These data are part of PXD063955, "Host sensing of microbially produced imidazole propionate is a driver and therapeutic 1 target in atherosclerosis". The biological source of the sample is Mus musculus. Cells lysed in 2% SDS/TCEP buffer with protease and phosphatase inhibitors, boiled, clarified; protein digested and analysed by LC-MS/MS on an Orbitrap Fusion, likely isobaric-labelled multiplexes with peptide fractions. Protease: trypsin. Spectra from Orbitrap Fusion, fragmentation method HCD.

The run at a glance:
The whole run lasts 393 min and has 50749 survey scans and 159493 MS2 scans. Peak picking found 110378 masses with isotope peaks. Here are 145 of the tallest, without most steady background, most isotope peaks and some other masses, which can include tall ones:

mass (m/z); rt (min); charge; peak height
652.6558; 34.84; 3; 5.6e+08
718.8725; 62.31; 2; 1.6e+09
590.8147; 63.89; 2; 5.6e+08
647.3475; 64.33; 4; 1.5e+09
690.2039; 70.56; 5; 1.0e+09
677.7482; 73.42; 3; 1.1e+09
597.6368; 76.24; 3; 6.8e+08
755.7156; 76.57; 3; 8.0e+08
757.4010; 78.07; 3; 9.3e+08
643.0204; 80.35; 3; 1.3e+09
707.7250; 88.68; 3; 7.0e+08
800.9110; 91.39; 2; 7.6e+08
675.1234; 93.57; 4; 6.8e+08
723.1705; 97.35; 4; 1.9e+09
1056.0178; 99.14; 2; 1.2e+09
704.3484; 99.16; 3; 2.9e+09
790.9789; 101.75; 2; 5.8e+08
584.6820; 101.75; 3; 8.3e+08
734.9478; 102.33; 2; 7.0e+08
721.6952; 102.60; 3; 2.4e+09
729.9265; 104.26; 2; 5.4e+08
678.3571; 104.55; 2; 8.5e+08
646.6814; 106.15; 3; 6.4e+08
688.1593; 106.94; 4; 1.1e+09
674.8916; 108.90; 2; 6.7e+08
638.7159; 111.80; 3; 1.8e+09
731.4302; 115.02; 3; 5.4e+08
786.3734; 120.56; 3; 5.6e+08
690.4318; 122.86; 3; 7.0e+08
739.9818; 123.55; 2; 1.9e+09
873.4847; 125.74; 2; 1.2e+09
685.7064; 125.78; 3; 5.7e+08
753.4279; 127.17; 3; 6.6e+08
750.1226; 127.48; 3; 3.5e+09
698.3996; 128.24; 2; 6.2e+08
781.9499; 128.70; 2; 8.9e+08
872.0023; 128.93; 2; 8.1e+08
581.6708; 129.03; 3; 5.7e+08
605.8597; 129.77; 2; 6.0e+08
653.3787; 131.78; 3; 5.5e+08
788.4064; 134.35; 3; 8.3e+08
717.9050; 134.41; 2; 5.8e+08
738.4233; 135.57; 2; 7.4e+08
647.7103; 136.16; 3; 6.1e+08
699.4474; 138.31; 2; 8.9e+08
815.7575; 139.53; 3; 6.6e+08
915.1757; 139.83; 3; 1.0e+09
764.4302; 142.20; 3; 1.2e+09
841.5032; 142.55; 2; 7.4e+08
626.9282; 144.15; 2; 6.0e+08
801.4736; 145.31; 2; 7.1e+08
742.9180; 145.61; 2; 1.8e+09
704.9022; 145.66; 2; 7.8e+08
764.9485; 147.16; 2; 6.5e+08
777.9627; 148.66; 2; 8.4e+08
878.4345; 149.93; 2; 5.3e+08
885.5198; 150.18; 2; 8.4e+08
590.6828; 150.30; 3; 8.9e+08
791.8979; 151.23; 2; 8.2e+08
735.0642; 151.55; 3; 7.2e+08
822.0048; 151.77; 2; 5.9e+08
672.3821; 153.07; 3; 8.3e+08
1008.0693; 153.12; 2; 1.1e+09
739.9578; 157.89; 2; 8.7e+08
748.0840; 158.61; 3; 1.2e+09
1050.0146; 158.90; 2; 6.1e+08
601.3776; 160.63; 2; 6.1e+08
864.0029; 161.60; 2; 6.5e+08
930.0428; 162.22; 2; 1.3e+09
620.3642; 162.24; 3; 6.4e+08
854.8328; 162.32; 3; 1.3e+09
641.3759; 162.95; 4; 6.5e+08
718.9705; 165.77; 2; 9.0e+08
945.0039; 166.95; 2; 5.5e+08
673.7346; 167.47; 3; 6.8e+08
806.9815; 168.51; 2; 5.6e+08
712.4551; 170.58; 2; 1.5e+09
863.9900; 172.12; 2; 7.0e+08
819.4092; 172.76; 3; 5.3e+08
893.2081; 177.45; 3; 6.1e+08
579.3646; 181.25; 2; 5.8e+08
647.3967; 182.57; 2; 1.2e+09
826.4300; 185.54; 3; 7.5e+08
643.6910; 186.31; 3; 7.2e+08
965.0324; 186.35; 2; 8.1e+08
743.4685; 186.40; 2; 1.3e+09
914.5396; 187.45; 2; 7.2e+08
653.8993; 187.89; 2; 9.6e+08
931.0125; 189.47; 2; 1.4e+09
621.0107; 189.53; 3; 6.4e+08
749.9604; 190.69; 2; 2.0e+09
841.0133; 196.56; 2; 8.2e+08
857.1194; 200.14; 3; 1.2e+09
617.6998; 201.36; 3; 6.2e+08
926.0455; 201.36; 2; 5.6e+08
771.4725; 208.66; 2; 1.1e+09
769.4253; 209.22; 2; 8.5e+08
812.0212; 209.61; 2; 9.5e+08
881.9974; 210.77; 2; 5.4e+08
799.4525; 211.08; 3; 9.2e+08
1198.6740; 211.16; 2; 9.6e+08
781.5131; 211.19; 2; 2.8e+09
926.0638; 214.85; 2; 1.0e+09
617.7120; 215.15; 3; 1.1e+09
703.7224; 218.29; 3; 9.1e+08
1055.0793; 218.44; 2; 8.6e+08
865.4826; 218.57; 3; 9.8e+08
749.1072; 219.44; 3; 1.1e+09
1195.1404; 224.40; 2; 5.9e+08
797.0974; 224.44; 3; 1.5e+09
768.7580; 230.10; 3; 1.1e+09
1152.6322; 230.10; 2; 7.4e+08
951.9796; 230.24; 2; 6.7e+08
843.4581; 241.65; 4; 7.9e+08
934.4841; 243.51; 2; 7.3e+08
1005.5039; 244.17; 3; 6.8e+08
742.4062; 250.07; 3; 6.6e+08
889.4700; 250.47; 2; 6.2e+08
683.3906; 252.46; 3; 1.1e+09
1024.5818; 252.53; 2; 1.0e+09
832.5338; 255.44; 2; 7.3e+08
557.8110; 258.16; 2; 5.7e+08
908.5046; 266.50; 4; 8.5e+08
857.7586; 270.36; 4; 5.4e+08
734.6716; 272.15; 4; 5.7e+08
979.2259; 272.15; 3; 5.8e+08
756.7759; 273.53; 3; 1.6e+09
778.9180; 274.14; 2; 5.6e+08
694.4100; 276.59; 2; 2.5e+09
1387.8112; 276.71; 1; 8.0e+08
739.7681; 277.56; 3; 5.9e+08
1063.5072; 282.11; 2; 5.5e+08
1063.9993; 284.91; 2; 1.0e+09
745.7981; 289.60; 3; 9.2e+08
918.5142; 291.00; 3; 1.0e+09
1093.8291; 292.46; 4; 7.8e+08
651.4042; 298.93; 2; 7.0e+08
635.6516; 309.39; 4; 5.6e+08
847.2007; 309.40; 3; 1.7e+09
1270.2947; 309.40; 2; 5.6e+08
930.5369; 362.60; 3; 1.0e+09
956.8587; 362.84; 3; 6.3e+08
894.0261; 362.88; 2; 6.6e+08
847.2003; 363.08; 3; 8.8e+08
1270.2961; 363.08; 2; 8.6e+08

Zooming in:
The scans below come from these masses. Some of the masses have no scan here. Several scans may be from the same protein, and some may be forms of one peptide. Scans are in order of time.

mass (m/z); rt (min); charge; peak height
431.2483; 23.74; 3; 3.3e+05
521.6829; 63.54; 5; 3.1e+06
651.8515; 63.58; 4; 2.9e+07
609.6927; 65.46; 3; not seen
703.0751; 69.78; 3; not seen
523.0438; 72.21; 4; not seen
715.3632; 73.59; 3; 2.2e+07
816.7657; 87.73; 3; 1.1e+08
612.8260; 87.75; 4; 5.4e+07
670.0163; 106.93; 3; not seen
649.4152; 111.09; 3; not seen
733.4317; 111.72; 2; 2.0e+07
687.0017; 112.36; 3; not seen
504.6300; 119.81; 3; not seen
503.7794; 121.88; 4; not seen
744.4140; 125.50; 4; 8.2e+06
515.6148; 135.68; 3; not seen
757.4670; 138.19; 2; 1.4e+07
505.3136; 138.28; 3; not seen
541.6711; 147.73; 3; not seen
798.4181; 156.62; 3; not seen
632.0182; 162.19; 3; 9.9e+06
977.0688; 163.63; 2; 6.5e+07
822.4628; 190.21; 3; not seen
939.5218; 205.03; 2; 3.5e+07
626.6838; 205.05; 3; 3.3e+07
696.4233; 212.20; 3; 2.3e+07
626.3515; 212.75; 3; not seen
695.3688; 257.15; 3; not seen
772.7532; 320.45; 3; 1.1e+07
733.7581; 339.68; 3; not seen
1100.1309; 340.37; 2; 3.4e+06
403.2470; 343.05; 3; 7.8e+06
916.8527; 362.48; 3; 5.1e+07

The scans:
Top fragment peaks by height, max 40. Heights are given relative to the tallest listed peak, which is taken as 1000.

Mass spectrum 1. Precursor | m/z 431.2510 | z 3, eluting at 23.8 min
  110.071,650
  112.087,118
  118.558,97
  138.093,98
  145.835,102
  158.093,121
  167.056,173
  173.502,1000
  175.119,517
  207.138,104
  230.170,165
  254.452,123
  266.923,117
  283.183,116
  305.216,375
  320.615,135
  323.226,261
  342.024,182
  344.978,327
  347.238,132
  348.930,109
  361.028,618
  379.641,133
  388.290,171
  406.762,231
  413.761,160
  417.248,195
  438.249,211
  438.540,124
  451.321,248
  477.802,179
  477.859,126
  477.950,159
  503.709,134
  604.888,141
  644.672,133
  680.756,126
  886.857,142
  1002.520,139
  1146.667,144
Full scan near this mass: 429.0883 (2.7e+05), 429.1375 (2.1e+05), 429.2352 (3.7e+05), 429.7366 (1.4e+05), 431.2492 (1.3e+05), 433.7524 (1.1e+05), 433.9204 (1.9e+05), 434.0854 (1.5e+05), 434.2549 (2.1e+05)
Ions assigned: -
Putative IDs: unknown

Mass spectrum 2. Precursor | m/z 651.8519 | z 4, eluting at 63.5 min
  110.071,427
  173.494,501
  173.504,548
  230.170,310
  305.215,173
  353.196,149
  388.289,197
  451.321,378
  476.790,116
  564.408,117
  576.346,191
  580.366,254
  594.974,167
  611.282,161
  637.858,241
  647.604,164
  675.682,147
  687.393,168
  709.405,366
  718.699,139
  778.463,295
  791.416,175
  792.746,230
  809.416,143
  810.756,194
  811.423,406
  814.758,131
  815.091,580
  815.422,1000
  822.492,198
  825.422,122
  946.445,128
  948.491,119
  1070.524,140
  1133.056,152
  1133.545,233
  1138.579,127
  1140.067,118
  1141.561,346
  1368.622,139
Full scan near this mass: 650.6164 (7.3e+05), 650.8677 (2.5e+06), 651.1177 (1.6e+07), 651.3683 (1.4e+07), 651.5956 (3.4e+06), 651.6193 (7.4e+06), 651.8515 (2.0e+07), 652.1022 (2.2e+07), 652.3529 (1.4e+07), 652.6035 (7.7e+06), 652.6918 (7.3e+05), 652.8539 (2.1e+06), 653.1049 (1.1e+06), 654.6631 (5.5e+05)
Ions assigned: 451.321 y1; 580.366 y2; 709.405 y3; 822.492 y4; 576.346 b2; 353.196 b3++; 611.282 b7++; 594.974 b9+++; 948.491 b10++; 675.682 b11+++; 718.699 b12+++; 946.445 b5-NH3; 647.604 parent-NH3++++; 305.215 whole tag
Putative IDs:
1) [TMTpro]-RDEEEEEEK[TMTpro]LEEK[TMTpro] (prob. 99%)
Protein: Calnexin (Canx, P35564)

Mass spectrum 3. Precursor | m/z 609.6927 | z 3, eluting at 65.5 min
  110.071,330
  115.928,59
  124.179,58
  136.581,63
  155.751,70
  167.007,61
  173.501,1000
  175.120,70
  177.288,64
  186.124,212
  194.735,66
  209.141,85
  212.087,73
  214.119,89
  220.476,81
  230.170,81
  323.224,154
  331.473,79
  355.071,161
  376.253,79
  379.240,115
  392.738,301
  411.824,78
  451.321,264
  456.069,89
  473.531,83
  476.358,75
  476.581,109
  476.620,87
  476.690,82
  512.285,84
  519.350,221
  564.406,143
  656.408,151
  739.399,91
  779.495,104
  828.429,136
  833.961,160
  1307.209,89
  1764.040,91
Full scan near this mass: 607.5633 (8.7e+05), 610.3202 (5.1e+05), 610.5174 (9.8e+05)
Ions assigned: 451.321 y1; 564.406 y2; 779.495 y5; 519.350 b2; 656.408 b3; 392.738 b4++; 110.071 imm H
Putative IDs:
1) [TMTpro]-TLHQYTGSALK[TMTpro] (prob. 90%)
Protein: E3 ubiquitin-protein ligase UBR2 (Ubr2, Q6WKZ8)

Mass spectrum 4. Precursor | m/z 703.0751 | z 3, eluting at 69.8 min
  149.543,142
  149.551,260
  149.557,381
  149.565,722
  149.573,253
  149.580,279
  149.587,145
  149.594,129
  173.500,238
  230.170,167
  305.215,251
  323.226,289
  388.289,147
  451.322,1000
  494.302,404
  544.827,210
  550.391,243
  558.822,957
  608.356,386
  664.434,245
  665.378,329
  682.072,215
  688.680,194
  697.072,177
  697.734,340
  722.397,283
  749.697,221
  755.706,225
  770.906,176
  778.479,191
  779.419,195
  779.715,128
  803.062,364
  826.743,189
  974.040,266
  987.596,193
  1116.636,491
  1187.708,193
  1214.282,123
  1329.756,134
Ions assigned: 451.322 y1; 550.391 y2; 664.434 y3; 778.479 y4; 987.596 b6; 494.302 b6++; 1116.636 b7; 558.822 b7++; 608.356 b8++; 1329.756 b9; 665.378 b9++; 722.397 b10++; 779.419 b11++; 770.906 b11-NH3++; 697.072 parent-H2O+++; 305.215 whole tag
Putative IDs:
1) [TMTpro]-RVNAIEEVNNNVK[TMTpro] (prob. 99%)
Protein: ADP-ribosylation factor-binding protein GGA1 (Gga1, Q8R0H9)

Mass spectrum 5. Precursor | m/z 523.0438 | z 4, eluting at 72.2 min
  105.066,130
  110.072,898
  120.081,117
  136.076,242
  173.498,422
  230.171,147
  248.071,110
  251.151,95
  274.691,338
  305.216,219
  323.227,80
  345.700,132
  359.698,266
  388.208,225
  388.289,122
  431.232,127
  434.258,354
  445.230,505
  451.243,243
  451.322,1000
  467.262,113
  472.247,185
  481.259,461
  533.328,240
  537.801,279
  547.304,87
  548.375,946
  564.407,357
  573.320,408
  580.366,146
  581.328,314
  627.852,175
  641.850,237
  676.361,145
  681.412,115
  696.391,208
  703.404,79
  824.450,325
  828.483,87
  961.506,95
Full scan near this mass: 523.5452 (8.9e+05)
Ions assigned: 451.322 y1; 548.375 y2; 274.691 y2++; 434.258 b1; 533.328 b2; 696.391 b3; 824.450 b4; 961.506 b5; 481.259 b5++; 537.801 b6++; 573.320 b7++; 641.850 b8++; 251.151 HL internal; 110.072 imm H; 136.076 imm Y; 305.216 whole tag
Putative IDs:
1) [TMTpro]-EVYQHLAHC[Carbamidomethyl]VPK[TMTpro] (prob. 99%)
Protein: E3 ubiquitin-protein ligase UBR2 (Ubr2, Q6WKZ8)

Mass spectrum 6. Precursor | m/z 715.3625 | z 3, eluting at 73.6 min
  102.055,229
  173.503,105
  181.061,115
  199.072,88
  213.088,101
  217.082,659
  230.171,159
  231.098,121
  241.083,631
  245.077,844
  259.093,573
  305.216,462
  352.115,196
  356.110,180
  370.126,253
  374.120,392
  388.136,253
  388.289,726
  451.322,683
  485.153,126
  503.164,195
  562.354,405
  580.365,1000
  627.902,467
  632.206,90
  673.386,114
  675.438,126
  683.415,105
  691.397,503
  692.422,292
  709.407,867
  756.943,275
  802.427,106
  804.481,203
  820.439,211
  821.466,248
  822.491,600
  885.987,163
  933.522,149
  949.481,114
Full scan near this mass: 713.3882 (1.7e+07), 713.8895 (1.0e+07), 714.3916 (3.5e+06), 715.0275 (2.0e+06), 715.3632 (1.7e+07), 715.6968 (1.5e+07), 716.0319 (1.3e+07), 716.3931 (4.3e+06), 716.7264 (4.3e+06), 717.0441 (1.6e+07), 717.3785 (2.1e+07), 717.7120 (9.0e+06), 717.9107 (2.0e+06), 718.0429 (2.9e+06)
Compared with scan 2, this peptide measures about 460.31 Da lighter. The peaks in common include scan 2's y1, y2, y3 and y4.
Ions assigned: 451.322 y1; 580.365 y2; 709.407 y3; 822.491 y4; 627.902 y5++; 692.422 y6++; 756.943 y7++; 821.466 y8++; 885.987 y9++; 245.077 b2; 374.120 b3; 503.164 b4; 632.206 b5; 562.354 y2-H2O; 691.397 y3-H2O; 804.481 y4-H2O; 683.415 y6-H2O++; 356.110 b3-H2O; 485.153 b4-H2O; 217.082 a2; 231.098 EE-CO internal; 241.083 EE-H2O internal; 259.093 EE internal; 370.126 EEE-H2O internal; 388.136 EEE internal; 675.438 EK[TMTpro]L internal; 820.439 EEEK[TMTpro] internal; 102.055 imm E; 305.216 whole tag
Putative IDs:
1) DEEEEEEK[TMTpro]LEEK[TMTpro] (prob. 99%)
Protein: Calnexin (Canx, P35564)

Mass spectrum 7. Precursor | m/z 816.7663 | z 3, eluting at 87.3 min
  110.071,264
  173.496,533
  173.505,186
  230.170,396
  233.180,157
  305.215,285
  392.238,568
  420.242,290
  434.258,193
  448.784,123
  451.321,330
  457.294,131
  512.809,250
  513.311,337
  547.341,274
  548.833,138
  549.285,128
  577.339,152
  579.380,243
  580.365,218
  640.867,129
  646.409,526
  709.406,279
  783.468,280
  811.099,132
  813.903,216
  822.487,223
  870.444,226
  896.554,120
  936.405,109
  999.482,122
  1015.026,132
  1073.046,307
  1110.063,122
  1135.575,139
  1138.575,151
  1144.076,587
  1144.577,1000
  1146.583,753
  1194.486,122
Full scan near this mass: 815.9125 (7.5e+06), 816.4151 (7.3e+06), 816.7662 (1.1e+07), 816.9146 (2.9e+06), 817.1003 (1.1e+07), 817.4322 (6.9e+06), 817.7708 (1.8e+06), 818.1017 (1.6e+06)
Compared with scan 6, the neutral mass is about 304.21 Da heavier. Shared peaks include scan 6's y1, y2, y3 and y4. Shifted by that mass: scan 6's b2 to 549.285, b5 to 936.405.
Ions assigned: 451.321 y1; 580.365 y2; 709.406 y3; 822.487 y4; 1015.026 y11++; 420.242 b1; 549.285 b2; 936.405 b5; 1194.486 b7; 813.903 b8++; 870.444 b9++; 999.482 b11++; 811.099 parent-NH3+++; 305.215 whole tag
Putative IDs:
1) [TMTpro]-DEEEEEEK[TMTpro]LEEK[TMTpro] (prob. 99%)
Protein: Calnexin (Canx, P35564)

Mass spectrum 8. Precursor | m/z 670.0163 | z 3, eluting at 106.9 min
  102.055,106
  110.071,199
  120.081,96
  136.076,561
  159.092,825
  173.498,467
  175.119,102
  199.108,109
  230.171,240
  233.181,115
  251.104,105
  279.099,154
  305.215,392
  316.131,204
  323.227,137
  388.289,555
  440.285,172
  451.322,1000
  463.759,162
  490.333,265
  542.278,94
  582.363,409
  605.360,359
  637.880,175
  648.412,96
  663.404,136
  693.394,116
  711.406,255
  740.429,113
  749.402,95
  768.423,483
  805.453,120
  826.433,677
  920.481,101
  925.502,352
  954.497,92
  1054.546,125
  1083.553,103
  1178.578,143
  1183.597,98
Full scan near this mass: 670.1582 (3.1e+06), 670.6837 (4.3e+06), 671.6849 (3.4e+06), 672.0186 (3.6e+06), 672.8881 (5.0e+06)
Ions assigned: 451.322 y1; 582.363 y2; 711.406 y3; 826.433 y4; 925.502 y5; 1054.546 y6; 279.099 b2; 768.423 b4; 954.497 b5; 1083.553 b6; 542.278 b6++; 693.394 y3-H2O; 251.104 a2; 740.429 a4; 316.131 WE internal; 490.333 GK[TMTpro] internal; 605.360 DGK[TMTpro] internal; 805.453 GK[TMTpro]WE internal; 102.055 imm E; 136.076 imm Y; 159.092 imm W; 305.215 whole tag
Putative IDs:
1) YDGK[TMTpro]WEVDEMK[TMTpro] (prob. 99%)
Protein: Calnexin (Canx, P35564)

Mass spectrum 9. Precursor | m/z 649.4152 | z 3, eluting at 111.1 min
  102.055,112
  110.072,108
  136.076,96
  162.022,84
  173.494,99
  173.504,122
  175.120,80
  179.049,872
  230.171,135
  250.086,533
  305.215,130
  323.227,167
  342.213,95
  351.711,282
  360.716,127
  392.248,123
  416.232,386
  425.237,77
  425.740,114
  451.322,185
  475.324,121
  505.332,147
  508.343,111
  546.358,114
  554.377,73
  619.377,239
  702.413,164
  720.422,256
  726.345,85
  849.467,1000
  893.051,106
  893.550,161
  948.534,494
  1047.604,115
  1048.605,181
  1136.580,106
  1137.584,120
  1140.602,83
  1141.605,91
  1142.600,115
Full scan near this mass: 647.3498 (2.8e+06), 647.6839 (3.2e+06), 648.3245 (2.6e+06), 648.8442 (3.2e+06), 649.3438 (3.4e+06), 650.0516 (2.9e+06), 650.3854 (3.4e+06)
Ions assigned: 451.322 y1; 508.343 y2; 554.377 b5++; 305.215 whole tag
Putative IDs:
1) [TMTpro]-K[TMTpro]VIASMTVGK[TMTpro] (prob. 50%)
Protein: AP-1 complex subunit beta-1 (Ap1b1, O35643), if the peptide is right

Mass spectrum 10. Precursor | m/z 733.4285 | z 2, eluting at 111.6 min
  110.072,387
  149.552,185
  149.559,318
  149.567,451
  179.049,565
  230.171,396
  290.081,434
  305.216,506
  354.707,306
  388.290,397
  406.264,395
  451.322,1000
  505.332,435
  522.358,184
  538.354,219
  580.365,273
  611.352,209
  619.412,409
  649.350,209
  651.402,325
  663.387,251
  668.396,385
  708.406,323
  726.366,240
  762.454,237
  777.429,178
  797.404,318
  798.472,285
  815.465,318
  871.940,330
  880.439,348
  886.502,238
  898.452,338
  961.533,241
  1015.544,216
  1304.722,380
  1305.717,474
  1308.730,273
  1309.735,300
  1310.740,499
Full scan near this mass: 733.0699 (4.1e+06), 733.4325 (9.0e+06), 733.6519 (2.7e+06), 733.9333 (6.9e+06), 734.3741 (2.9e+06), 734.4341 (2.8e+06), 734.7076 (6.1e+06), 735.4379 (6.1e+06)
Ions assigned: 451.322 y1; 580.365 y2; 651.402 y3; 798.472 y4; 961.533 y5; 406.264 b1; 505.332 b2; 668.396 b3; 815.465 b4; 886.502 b5; 1015.544 b6; 305.216 whole tag
Putative IDs:
1) [TMTpro]-TVYFAEK[TMTpro] (prob. 99%)
Protein: Cysteine-rich protein 2 (Crip2, Q9DCT8)

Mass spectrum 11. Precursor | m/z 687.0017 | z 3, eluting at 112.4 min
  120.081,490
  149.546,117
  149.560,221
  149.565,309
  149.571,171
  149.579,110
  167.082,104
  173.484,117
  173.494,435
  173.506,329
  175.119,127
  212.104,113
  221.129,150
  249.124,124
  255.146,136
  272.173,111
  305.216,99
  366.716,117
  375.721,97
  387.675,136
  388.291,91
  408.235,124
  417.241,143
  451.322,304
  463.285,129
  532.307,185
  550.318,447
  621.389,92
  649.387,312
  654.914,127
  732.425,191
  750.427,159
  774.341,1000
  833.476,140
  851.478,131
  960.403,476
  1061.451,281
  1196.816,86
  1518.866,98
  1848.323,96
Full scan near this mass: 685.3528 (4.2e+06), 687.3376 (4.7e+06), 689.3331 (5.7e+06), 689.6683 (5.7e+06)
Ions assigned: 175.119 y1; 272.173 y2; 774.341 y6; 387.675 y6++; 960.403 y8; 1061.451 y9; 463.285 b2; 550.318 b3; 649.387 b4; 750.427 b5; 851.478 b6; 255.146 y2-NH3; 532.307 b3-H2O; 732.425 b5-H2O; 833.476 b6-H2O; 621.389 a4; 212.104 PN internal; 221.129 TF-CO internal; 249.124 TF internal; 120.081 imm F; 305.216 whole tag
Putative IDs:
1) [TMTpro]-ASSVTTFTGEPNMC[Carbamidomethyl]PR (prob. 99%)
Protein: Cysteine-rich protein 2 (Crip2, Q9DCT8)

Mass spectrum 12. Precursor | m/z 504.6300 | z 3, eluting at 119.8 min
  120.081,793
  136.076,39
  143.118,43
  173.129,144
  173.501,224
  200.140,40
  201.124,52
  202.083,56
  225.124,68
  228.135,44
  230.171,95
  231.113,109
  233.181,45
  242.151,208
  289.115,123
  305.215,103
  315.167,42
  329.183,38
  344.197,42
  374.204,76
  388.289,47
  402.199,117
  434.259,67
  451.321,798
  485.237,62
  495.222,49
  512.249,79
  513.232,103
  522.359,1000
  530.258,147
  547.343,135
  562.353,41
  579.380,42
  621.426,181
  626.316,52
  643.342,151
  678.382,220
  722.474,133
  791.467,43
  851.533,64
Ions assigned: 451.321 y1; 522.359 y2; 621.426 y3; 722.474 y4; 242.151 b2; 329.183 b3; 530.258 b5; 643.342 b6; 851.533 y5-H2O; 225.124 b2-NH3; 512.249 b5-H2O; 513.232 b5-NH3; 626.316 b6-NH3; 173.129 TV-CO internal; 200.140 NI-CO internal; 201.124 TV internal; 202.083 SN internal; 228.135 NI internal; 289.115 SSN internal; 315.167 SNI internal; 402.199 SSNI internal; 120.081 imm F; 305.215 whole tag
Putative IDs:
1) LQSSNIFTVAK[TMTpro] (prob. 99%)
Protein: AP-1 complex subunit beta-1 (Ap1b1, O35643)

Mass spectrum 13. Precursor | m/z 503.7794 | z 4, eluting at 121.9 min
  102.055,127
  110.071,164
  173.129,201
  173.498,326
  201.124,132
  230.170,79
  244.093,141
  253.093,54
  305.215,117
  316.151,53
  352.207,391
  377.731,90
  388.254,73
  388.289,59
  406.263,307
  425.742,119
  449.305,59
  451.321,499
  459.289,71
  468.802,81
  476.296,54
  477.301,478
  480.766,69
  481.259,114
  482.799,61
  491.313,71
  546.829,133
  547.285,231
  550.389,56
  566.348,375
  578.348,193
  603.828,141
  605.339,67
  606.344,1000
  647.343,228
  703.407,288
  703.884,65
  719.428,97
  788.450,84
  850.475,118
Ions assigned: 451.321 y1; 566.348 y2; 703.407 y3; 352.207 y3++; 850.475 y4; 425.742 y4++; 547.285 y6++; 603.828 y7++; 647.343 y8++; 703.884 y9++; 406.263 b1; 477.301 b2; 606.344 b3; 719.428 b4; 480.766 y5-H2O++; 481.259 y5-NH3++; 459.289 b2-H2O; 788.450 b5-H2O; 449.305 a2; 578.348 a3; 173.129 LS-CO internal; 201.124 LS internal; 244.093 DQ internal; 253.093 HD internal; 316.151 SLD internal; 102.055 imm E; 110.071 imm H; 305.215 whole tag
Putative IDs:
1) [TMTpro]-TAELSLDQFHDK[TMTpro] (prob. 99%)
Protein: Calnexin (Canx, P35564)

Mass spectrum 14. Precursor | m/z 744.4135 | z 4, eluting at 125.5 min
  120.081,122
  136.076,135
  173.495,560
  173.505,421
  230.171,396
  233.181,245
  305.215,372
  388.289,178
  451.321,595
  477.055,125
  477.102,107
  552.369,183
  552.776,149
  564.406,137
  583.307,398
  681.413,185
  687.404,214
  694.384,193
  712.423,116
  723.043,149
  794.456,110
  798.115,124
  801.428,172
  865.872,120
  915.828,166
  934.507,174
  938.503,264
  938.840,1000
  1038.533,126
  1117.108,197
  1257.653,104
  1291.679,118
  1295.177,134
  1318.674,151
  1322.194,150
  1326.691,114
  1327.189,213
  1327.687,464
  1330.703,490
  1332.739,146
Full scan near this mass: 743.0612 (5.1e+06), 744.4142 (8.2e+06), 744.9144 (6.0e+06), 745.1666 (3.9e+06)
Ions assigned: 451.321 y1; 552.369 y2; 681.413 y3; 687.404 y6++; 794.456 y8++; 798.115 y12+++; 583.307 b2; 694.384 b6++; 801.428 b8++; 136.076 imm Y; 305.215 whole tag
Putative IDs:
1) [TMTpro]-YDGK[TMTpro]WEVDEMK[TMTpro]ETK[TMTpro] (prob. 90%)
Protein: Calnexin (Canx, P35564)

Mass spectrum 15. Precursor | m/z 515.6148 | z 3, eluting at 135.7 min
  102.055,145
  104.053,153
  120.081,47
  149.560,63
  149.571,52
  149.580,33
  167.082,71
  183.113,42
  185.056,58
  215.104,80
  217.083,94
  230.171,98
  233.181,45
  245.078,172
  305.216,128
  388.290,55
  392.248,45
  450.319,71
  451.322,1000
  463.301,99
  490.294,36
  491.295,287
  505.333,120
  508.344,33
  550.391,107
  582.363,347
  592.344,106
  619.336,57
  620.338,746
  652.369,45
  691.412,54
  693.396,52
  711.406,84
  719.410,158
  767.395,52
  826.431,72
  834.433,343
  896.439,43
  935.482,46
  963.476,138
Relative to scan 8, this peptide measures about 463.20 Da lighter. The peaks in common include scan 8's y1, y2, y3 and y4. Moved by the same mass: scan 8's b5 to 491.295 (b1 here), b6 to 620.338 (b2 here).
Ions assigned: 451.322 y1; 582.363 y2; 711.406 y3; 826.431 y4; 491.295 b1; 620.338 b2; 719.410 b3; 834.433 b4; 963.476 b5; 693.396 y3-H2O; 463.301 a1; 592.344 a2; 691.412 a3; 935.482 a5; 215.104 VD internal; 217.083 DE-CO internal; 245.078 DE internal; 102.055 imm E; 104.053 imm M; 305.216 whole tag
Putative IDs:
1) [TMTpro]-WEVDEMK[TMTpro] (prob. 99%)
Protein: Calnexin (Canx, P35564)

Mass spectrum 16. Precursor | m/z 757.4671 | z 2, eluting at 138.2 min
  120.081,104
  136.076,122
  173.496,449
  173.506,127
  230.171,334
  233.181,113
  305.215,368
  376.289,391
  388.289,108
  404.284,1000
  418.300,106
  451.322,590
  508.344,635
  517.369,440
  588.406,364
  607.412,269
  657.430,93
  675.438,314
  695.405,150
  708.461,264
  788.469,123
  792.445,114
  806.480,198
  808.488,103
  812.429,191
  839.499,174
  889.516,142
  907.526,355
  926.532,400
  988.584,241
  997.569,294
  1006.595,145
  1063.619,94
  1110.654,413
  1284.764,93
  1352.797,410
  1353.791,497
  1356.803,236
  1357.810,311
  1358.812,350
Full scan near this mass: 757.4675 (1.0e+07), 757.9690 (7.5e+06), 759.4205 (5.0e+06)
Ions assigned: 451.322 y1; 508.344 y2; 607.412 y3; 708.461 y4; 839.499 y5; 926.532 y6; 997.569 y7; 1110.654 y8; 404.284 b1; 517.369 b2; 588.406 b3; 675.438 b4; 806.480 b5; 907.526 b6; 1006.595 b7; 1063.619 b8; 657.430 b4-H2O; 788.469 b5-H2O; 889.516 b6-H2O; 988.584 b7-H2O; 376.289 a1; 305.215 whole tag
Putative IDs:
1) [TMTpro]-VIASMTVGK[TMTpro] (prob. 99%)
Protein: AP-1 complex subunit beta-1 (Ap1b1, O35643)

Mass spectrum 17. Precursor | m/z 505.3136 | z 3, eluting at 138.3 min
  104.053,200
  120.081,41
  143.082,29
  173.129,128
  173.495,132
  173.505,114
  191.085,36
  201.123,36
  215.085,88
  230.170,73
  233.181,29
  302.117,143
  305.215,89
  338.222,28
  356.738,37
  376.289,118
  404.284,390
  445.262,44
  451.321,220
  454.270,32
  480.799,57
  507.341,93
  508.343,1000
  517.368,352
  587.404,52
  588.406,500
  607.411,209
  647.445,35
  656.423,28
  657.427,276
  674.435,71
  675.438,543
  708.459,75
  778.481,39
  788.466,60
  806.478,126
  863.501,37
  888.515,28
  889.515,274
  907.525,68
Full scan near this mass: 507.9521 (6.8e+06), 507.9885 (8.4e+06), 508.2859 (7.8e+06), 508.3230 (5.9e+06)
The same neutral mass as scan 16, at another charge and at about the same time. The peaks in common include scan 16's b3, b4, b5, b6, y1, y2, y3 and y4.
Ions assigned: 451.321 y1; 508.343 y2; 607.411 y3; 708.459 y4; 404.284 b1; 517.368 b2; 588.406 b3; 675.438 b4; 806.478 b5; 907.525 b6; 657.427 b4-H2O; 788.466 b5-H2O; 889.515 b6-H2O; 376.289 a1; 647.445 a4; 778.481 a5; 173.129 TV-CO internal; 201.123 TV internal; 104.053 imm M; 305.215 whole tag
Putative IDs:
1) [TMTpro]-VIASMTVGK[TMTpro] (prob. 99%)
Protein: AP-1 complex subunit beta-1 (Ap1b1, O35643)

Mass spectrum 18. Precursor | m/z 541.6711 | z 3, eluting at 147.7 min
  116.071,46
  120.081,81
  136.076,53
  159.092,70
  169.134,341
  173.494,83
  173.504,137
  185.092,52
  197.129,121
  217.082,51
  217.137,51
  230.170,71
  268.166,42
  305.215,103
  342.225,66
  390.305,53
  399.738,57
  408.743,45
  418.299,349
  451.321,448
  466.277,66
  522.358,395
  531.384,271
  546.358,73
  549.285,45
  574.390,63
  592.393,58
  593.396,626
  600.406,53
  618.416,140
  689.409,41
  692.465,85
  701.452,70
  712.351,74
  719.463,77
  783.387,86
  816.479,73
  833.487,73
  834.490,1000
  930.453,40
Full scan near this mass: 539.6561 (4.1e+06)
Ions assigned: 451.321 y1; 522.358 y2; 593.396 y3; 692.465 y4; 418.299 b1; 531.384 b2; 618.416 b3; 719.463 b4; 834.490 b5; 600.406 b3-H2O; 701.452 b4-H2O; 816.479 b5-H2O; 390.305 a1; 169.134 PV-CO internal; 197.129 PV internal; 217.082 TD internal; 268.166 PVA internal; 305.215 whole tag
Putative IDs:
1) [TMTpro]-LLSTDPVAAK[TMTpro] (prob. 99%)
Protein: AP-1 complex subunit beta-1 (Ap1b1, O35643)

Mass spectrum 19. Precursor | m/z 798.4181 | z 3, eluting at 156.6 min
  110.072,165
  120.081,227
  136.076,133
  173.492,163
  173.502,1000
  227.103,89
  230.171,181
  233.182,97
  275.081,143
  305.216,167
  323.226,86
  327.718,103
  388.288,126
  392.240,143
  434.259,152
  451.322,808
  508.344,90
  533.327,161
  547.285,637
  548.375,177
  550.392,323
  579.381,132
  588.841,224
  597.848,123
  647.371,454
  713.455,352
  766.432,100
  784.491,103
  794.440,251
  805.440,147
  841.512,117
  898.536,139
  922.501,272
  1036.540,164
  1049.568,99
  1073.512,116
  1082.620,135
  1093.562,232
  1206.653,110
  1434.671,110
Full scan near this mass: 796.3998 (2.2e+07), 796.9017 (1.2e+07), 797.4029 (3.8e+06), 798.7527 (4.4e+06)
Ions assigned: 451.322 y1; 550.392 y2; 713.455 y3; 784.491 y4; 841.512 y5; 898.536 y6; 434.259 b1; 533.327 b2; 647.371 b3; 794.440 b4; 922.501 b5; 1036.540 b6; 1093.562 b7; 1206.653 b8; 275.081 C[Carbamidomethyl]GG internal; 120.081 imm F; 136.076 imm Y; 305.216 whole tag
Putative IDs:
1) [TMTpro]-EVNFQNGIEC[Carbamidomethyl]GGAYVK[TMTpro] (prob. 99%)
Protein: Calnexin (Canx, P35564)

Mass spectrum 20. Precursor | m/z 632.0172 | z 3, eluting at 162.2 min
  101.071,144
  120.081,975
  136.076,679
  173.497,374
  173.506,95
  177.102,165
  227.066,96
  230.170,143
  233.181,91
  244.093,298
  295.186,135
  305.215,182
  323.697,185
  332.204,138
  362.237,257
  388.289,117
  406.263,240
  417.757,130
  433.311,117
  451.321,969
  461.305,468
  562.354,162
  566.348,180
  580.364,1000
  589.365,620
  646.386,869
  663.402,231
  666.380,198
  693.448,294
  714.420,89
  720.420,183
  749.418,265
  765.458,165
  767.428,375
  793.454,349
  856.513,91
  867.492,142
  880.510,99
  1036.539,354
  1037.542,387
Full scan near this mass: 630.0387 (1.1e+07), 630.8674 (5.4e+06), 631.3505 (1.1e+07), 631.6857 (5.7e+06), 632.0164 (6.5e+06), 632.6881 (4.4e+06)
Ions assigned: 451.321 y1; 566.348 y2; 663.402 y3; 332.204 y3++; 720.420 y4; 867.492 y5; 406.263 b1; 666.380 b3; 767.428 b4; 880.510 b5; 433.311 y1-H2O; 749.418 b4-H2O; 120.081 imm F; 136.076 imm Y; 305.215 whole tag
Putative IDs:
1) [TMTpro]-TPYTIM[Oxidation]FGPDK[TMTpro] (prob. 99%)
Protein: Calnexin (Canx, P35564)
Looks chimeric with: [TMTpro]-GVQGFQDYIEK[TMTpro], 3+, precursor 631.35. Ions: 461.305 b2; 580.364 y2; 589.365 b3; 646.386 b4; 693.448 y3; 793.454 b5; 856.513 y4; 1036.539 b7

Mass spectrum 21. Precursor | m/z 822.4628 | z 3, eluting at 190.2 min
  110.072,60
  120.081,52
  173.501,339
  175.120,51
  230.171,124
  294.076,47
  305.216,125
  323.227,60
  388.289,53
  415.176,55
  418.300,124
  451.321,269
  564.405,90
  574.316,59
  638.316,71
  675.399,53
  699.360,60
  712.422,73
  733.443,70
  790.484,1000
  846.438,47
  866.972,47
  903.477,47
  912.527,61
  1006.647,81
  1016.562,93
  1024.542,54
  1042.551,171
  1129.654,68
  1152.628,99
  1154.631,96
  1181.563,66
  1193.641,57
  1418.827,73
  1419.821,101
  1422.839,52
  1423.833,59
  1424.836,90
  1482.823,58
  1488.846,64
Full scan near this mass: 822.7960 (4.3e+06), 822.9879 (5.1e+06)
Ions assigned: 175.120 y1; 699.360 y6; 846.438 y7; 1042.551 y9; 866.972 y12++; 1024.542 y15++; 418.300 b1; 733.443 b4; 1423.833 b7; 712.422 b7++; 912.527 b11++; 415.176 y3-NH3; 120.081 imm F; 305.216 whole tag; 1424.836 b7 isotope
Putative IDs:
1) [TMTpro]-ILSDEEK[TMTpro]PVFGPLPC[Carbamidomethyl]R (prob. 90%)
Protein: E3 ubiquitin-protein ligase UBR2 (Ubr2, Q6WKZ8)

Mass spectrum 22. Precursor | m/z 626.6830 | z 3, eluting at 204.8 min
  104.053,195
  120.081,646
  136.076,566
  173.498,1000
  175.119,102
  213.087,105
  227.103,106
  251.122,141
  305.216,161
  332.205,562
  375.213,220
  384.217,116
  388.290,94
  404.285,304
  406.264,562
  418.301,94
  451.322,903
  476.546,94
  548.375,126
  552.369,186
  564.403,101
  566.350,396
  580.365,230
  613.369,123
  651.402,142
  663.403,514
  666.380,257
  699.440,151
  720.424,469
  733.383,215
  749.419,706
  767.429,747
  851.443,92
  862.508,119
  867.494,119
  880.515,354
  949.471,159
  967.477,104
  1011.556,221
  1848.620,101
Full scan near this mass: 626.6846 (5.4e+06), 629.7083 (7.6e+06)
Compared with scan 20, the neutral mass is about 16.00 Da lighter. Shared peaks include that scan's b4, b5, y1, y2, y3, y3++, y4 and y5.
Ions assigned: 451.322 y1; 566.350 y2; 663.403 y3; 332.205 y3++; 720.424 y4; 867.494 y5; 406.264 b1; 666.380 b3; 767.429 b4; 880.515 b5; 1011.556 b6; 749.419 b4-H2O; 862.508 b5-H2O; 213.087 PD internal; 104.053 imm M; 120.081 imm F; 136.076 imm Y; 305.216 whole tag
Putative IDs:
1) [TMTpro]-TPYTIMFGPDK[TMTpro] (prob. 99%)
Protein: Calnexin (Canx, P35564)

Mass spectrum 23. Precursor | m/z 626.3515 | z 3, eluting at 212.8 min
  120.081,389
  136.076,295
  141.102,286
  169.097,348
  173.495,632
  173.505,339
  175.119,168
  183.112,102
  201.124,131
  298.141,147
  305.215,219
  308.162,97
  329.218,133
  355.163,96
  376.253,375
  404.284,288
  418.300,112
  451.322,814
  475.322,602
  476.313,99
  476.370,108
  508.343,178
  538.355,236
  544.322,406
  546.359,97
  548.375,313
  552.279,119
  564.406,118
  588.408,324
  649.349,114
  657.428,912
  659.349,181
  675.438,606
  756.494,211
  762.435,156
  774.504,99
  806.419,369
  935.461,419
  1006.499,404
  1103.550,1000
Ions assigned: 175.119 y1; 544.322 y4; 659.349 y5; 806.419 y6; 935.461 y7; 1006.499 y8; 1103.550 y9; 552.279 y9++; 376.253 b1; 475.322 b2; 588.408 b3; 675.438 b4; 774.504 b5; 657.428 b4-H2O; 756.494 b5-H2O; 141.102 PA-CO internal; 169.097 PA internal; 183.112 IS-H2O internal; 201.124 IS internal; 298.141 PAE internal; 120.081 imm F; 305.215 whole tag
Putative IDs:
1) [TMTpro]-AVISVPAEFDLQQR (prob. 99%)
Protein: Heat shock 70 kDa protein 13 (Hspa13, Q8BM72)

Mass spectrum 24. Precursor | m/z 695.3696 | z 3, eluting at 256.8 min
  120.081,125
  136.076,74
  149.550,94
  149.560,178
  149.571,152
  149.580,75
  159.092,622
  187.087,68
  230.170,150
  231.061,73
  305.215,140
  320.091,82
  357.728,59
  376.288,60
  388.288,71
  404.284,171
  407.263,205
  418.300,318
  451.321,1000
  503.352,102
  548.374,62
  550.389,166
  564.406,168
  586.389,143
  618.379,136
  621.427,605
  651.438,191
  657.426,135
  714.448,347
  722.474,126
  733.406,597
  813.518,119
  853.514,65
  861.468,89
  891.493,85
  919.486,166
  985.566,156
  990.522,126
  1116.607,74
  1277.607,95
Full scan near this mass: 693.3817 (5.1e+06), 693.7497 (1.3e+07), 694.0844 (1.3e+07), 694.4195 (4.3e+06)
Ions assigned: 451.321 y1; 564.406 y2; 621.427 y3; 404.284 b1; 503.352 b2; 618.379 b3; 733.406 b4; 919.486 b5; 990.522 b6; 1277.607 b9; 376.288 a1; 891.493 a5; 231.061 DD internal; 159.092 imm W; 305.215 whole tag
Putative IDs:
1) [TMTpro]-VVDDWAN[Deamidated]DGWGLK[TMTpro] (prob. 90%)
Protein: Calnexin (Canx, P35564)

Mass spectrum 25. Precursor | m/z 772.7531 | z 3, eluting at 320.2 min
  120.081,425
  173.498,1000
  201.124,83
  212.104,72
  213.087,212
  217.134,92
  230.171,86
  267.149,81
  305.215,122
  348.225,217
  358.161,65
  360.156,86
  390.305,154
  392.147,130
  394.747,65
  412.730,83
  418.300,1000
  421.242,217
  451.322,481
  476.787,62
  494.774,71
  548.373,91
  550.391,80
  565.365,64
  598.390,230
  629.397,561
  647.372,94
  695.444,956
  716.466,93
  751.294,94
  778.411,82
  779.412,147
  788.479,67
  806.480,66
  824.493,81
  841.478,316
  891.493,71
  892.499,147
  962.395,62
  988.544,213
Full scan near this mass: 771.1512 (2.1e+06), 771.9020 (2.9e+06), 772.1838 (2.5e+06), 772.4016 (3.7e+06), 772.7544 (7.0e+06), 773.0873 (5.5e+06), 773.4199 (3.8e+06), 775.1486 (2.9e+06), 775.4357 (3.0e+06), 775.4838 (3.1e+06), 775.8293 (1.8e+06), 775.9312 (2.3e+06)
Ions assigned: 451.322 y1; 598.390 y2; 695.444 y3; 348.225 y3++; 824.493 y4; 418.300 b1; 629.397 b3; 841.478 b5; 988.544 b6; 806.480 y4-H2O; 390.305 a1; 212.104 PN internal; 213.087 PD internal; 358.161 EDL internal; 360.156 PDF internal; 392.147 FED internal; 751.294 PDFFED internal; 120.081 imm F; 305.215 whole tag
Putative IDs:
1) [TMTpro]-IPNPDFFEDLEPFK[TMTpro] (prob. 99%)
Protein: Calnexin (Canx, P35564)

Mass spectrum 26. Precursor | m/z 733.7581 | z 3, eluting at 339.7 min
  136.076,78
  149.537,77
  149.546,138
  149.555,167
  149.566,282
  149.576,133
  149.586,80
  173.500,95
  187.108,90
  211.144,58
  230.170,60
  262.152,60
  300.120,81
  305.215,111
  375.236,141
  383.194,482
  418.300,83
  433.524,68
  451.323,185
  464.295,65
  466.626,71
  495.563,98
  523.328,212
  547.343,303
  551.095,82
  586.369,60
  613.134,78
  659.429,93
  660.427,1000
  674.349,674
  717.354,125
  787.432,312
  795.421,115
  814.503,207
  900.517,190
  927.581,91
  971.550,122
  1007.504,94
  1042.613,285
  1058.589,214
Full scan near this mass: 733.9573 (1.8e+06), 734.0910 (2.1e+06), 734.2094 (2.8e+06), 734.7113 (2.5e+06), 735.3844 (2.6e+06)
Ions assigned: 262.152 y2; 375.236 y3; 674.349 y6; 787.432 y7; 900.517 y8; 971.550 y9; 1058.589 y10; 418.300 b1; 547.343 b2; 660.427 b3; 814.503 b5; 927.581 b6; 1042.613 b7; 187.108 VS internal; 211.144 IP internal; 300.120 PSD internal; 383.194 PGLD internal; 305.215 whole tag
Putative IDs:
1) [TMTpro]-IEIPGLDVSALLPSDLSR (prob. 99%)
Protein: Carbonic anhydrase 9 (Ca9, Q8VHB5)

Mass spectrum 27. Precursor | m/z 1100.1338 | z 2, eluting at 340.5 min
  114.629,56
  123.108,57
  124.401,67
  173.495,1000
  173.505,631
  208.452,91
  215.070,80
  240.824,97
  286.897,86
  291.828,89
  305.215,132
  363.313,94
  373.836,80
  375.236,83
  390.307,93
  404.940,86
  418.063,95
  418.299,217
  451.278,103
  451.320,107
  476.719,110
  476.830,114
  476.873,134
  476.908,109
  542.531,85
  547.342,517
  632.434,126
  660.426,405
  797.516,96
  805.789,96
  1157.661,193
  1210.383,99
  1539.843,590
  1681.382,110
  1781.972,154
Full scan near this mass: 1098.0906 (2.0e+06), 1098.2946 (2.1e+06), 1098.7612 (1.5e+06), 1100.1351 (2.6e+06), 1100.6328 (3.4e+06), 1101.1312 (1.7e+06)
The same neutral mass as scan 26, in a different charge state. Shared peaks include that scan's b1, b2, b3 and y3.
Ions assigned: 375.236 y3; 1157.661 y11; 1539.843 y15; 1781.972 y17; 418.299 b1; 547.342 b2; 660.426 b3; 390.307 a1; 632.434 a3; 305.215 whole tag
Putative IDs:
1) [TMTpro]-IEIPGLDVSALLPSDLSR (prob. 90%)
Protein: Carbonic anhydrase 9 (Ca9, Q8VHB5)

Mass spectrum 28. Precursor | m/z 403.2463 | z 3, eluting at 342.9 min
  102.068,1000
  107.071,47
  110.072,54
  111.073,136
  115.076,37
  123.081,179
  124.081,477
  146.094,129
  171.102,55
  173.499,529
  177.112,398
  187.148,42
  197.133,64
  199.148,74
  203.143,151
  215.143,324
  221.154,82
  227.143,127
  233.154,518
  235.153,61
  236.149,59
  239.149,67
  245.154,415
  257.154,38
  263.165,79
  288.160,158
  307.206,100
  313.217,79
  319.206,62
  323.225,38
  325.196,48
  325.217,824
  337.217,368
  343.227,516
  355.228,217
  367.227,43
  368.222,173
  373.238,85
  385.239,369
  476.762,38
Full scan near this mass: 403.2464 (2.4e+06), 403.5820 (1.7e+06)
Ions assigned: -
Putative IDs: none found

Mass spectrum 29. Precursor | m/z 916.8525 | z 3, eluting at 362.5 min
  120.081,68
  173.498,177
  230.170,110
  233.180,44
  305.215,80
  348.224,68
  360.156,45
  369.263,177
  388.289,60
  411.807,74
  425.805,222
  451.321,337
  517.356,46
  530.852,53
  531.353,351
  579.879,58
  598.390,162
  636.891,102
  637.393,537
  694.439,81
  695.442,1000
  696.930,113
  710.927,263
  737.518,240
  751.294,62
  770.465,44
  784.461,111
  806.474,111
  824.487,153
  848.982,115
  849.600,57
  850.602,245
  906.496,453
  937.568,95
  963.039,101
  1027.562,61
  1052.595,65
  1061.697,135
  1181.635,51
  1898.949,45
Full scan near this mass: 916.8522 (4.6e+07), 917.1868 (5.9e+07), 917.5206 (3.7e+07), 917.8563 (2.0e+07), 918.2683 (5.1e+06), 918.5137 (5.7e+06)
Compared with scan 25, this peptide measures about 432.30 Da heavier. Recurring here: that scan's y1, y2, y3, y3++ and y4. Moved by the same mass: scan 25's b1 to 850.602 (b2 here), b3 to 1061.697 (b4 here).
Ions assigned: 451.321 y1; 598.390 y2; 695.442 y3; 348.224 y3++; 824.487 y4; 937.568 y5; 1052.595 y6; 1181.635 y7; 1898.949 y13; 737.518 b1; 369.263 b1++; 850.602 b2; 425.805 b2++; 1061.697 b4; 531.353 b4++; 579.879 b5++; 637.393 b6++; 710.927 b7++; 784.461 b8++; 848.982 b9++; 906.496 b10++; 963.039 b11++; 1027.562 b12++; 806.474 y4-H2O; 360.156 PDF internal; 751.294 PDFFED internal; 120.081 imm F; 305.215 whole tag
Putative IDs:
1) [TMTpro]-K[TMTpro]IPNPDFFEDLEPFK[TMTpro] (prob. 99%)
Protein: Calnexin (Canx, P35564)

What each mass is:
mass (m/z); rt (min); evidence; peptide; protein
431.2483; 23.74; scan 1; unknown; -
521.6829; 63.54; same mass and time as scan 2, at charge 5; [TMTpro]-RDEEEEEEK[TMTpro]LEEK[TMTpro]; Canx
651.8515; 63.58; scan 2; [TMTpro]-RDEEEEEEK[TMTpro]LEEK[TMTpro]; Canx
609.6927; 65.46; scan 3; [TMTpro]-TLHQYTGSALK[TMTpro]; Ubr2
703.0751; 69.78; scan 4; [TMTpro]-RVNAIEEVNNNVK[TMTpro]; Gga1
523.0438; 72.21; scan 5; [TMTpro]-EVYQHLAHC[Carbamidomethyl]VPK[TMTpro]; Ubr2
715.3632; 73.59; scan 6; DEEEEEEK[TMTpro]LEEK[TMTpro]; Canx
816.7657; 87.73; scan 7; [TMTpro]-DEEEEEEK[TMTpro]LEEK[TMTpro]; Canx
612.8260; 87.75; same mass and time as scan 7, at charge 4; [TMTpro]-DEEEEEEK[TMTpro]LEEK[TMTpro]; Canx
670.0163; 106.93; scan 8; YDGK[TMTpro]WEVDEMK[TMTpro]; Canx
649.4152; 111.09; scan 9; [TMTpro]-K[TMTpro]VIASMTVGK[TMTpro] (only a guess); Ap1b1, if the peptide is right
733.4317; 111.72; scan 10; [TMTpro]-TVYFAEK[TMTpro]; Crip2
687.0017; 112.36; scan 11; [TMTpro]-ASSVTTFTGEPNMC[Carbamidomethyl]PR; Crip2
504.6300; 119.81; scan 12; LQSSNIFTVAK[TMTpro]; Ap1b1
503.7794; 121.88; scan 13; [TMTpro]-TAELSLDQFHDK[TMTpro]; Canx
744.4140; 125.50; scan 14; [TMTpro]-YDGK[TMTpro]WEVDEMK[TMTpro]ETK[TMTpro]; Canx
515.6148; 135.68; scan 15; [TMTpro]-WEVDEMK[TMTpro]; Canx
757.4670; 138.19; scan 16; [TMTpro]-VIASMTVGK[TMTpro]; Ap1b1
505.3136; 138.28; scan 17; [TMTpro]-VIASMTVGK[TMTpro]; Ap1b1
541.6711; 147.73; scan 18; [TMTpro]-LLSTDPVAAK[TMTpro]; Ap1b1
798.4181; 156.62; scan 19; [TMTpro]-EVNFQNGIEC[Carbamidomethyl]GGAYVK[TMTpro]; Canx
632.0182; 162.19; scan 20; [TMTpro]-TPYTIM[Oxidation]FGPDK[TMTpro]; Canx
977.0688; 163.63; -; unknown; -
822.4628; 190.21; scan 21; [TMTpro]-ILSDEEK[TMTpro]PVFGPLPC[Carbamidomethyl]R; Ubr2
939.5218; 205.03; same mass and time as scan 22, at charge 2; [TMTpro]-TPYTIMFGPDK[TMTpro]; Canx
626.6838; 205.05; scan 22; [TMTpro]-TPYTIMFGPDK[TMTpro]; Canx
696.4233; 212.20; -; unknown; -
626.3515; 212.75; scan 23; [TMTpro]-AVISVPAEFDLQQR; Hspa13
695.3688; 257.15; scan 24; [TMTpro]-VVDDWAN[Deamidated]DGWGLK[TMTpro]; Canx
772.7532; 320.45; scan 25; [TMTpro]-IPNPDFFEDLEPFK[TMTpro]; Canx
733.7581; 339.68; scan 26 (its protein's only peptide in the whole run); [TMTpro]-IEIPGLDVSALLPSDLSR; Ca9 (rests on one peptide)
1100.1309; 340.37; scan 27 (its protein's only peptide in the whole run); [TMTpro]-IEIPGLDVSALLPSDLSR; Ca9 (rests on one peptide)
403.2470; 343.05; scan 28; unknown; -
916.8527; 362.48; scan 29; [TMTpro]-K[TMTpro]IPNPDFFEDLEPFK[TMTpro]; Canx

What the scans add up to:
- Scans 2, 6, 7, 8, 13, 14, 15, 19, 20, 22, 24, 25 and 29: 11 peptides of Calnexin (Canx, P35564). These scans cover residues 101-114, 152-167, 172-194, 402-416, 447-459 and 538-550 of its 591 residues.
- Scans 3, 5 and 21: 3 peptides of E3 ubiquitin-protein ligase UBR2 (Ubr2, Q6WKZ8). These scans cover residues 37-48, 1346-1361 and 1486-1496 of its 1755 residues.
- Scans 10 and 11: 2 peptides of Cysteine-rich protein 2 (Crip2, Q9DCT8). These scans cover residues 11-17 and 113-128 of its 208 residues.
- Scans 12, 16, 17 and 18: 3 peptides of AP-1 complex subunit beta-1 (Ap1b1, O35643). These scans cover residues 37-45, 529-538 and 874-884 of its 943 residues. Scan 9 may belong here too.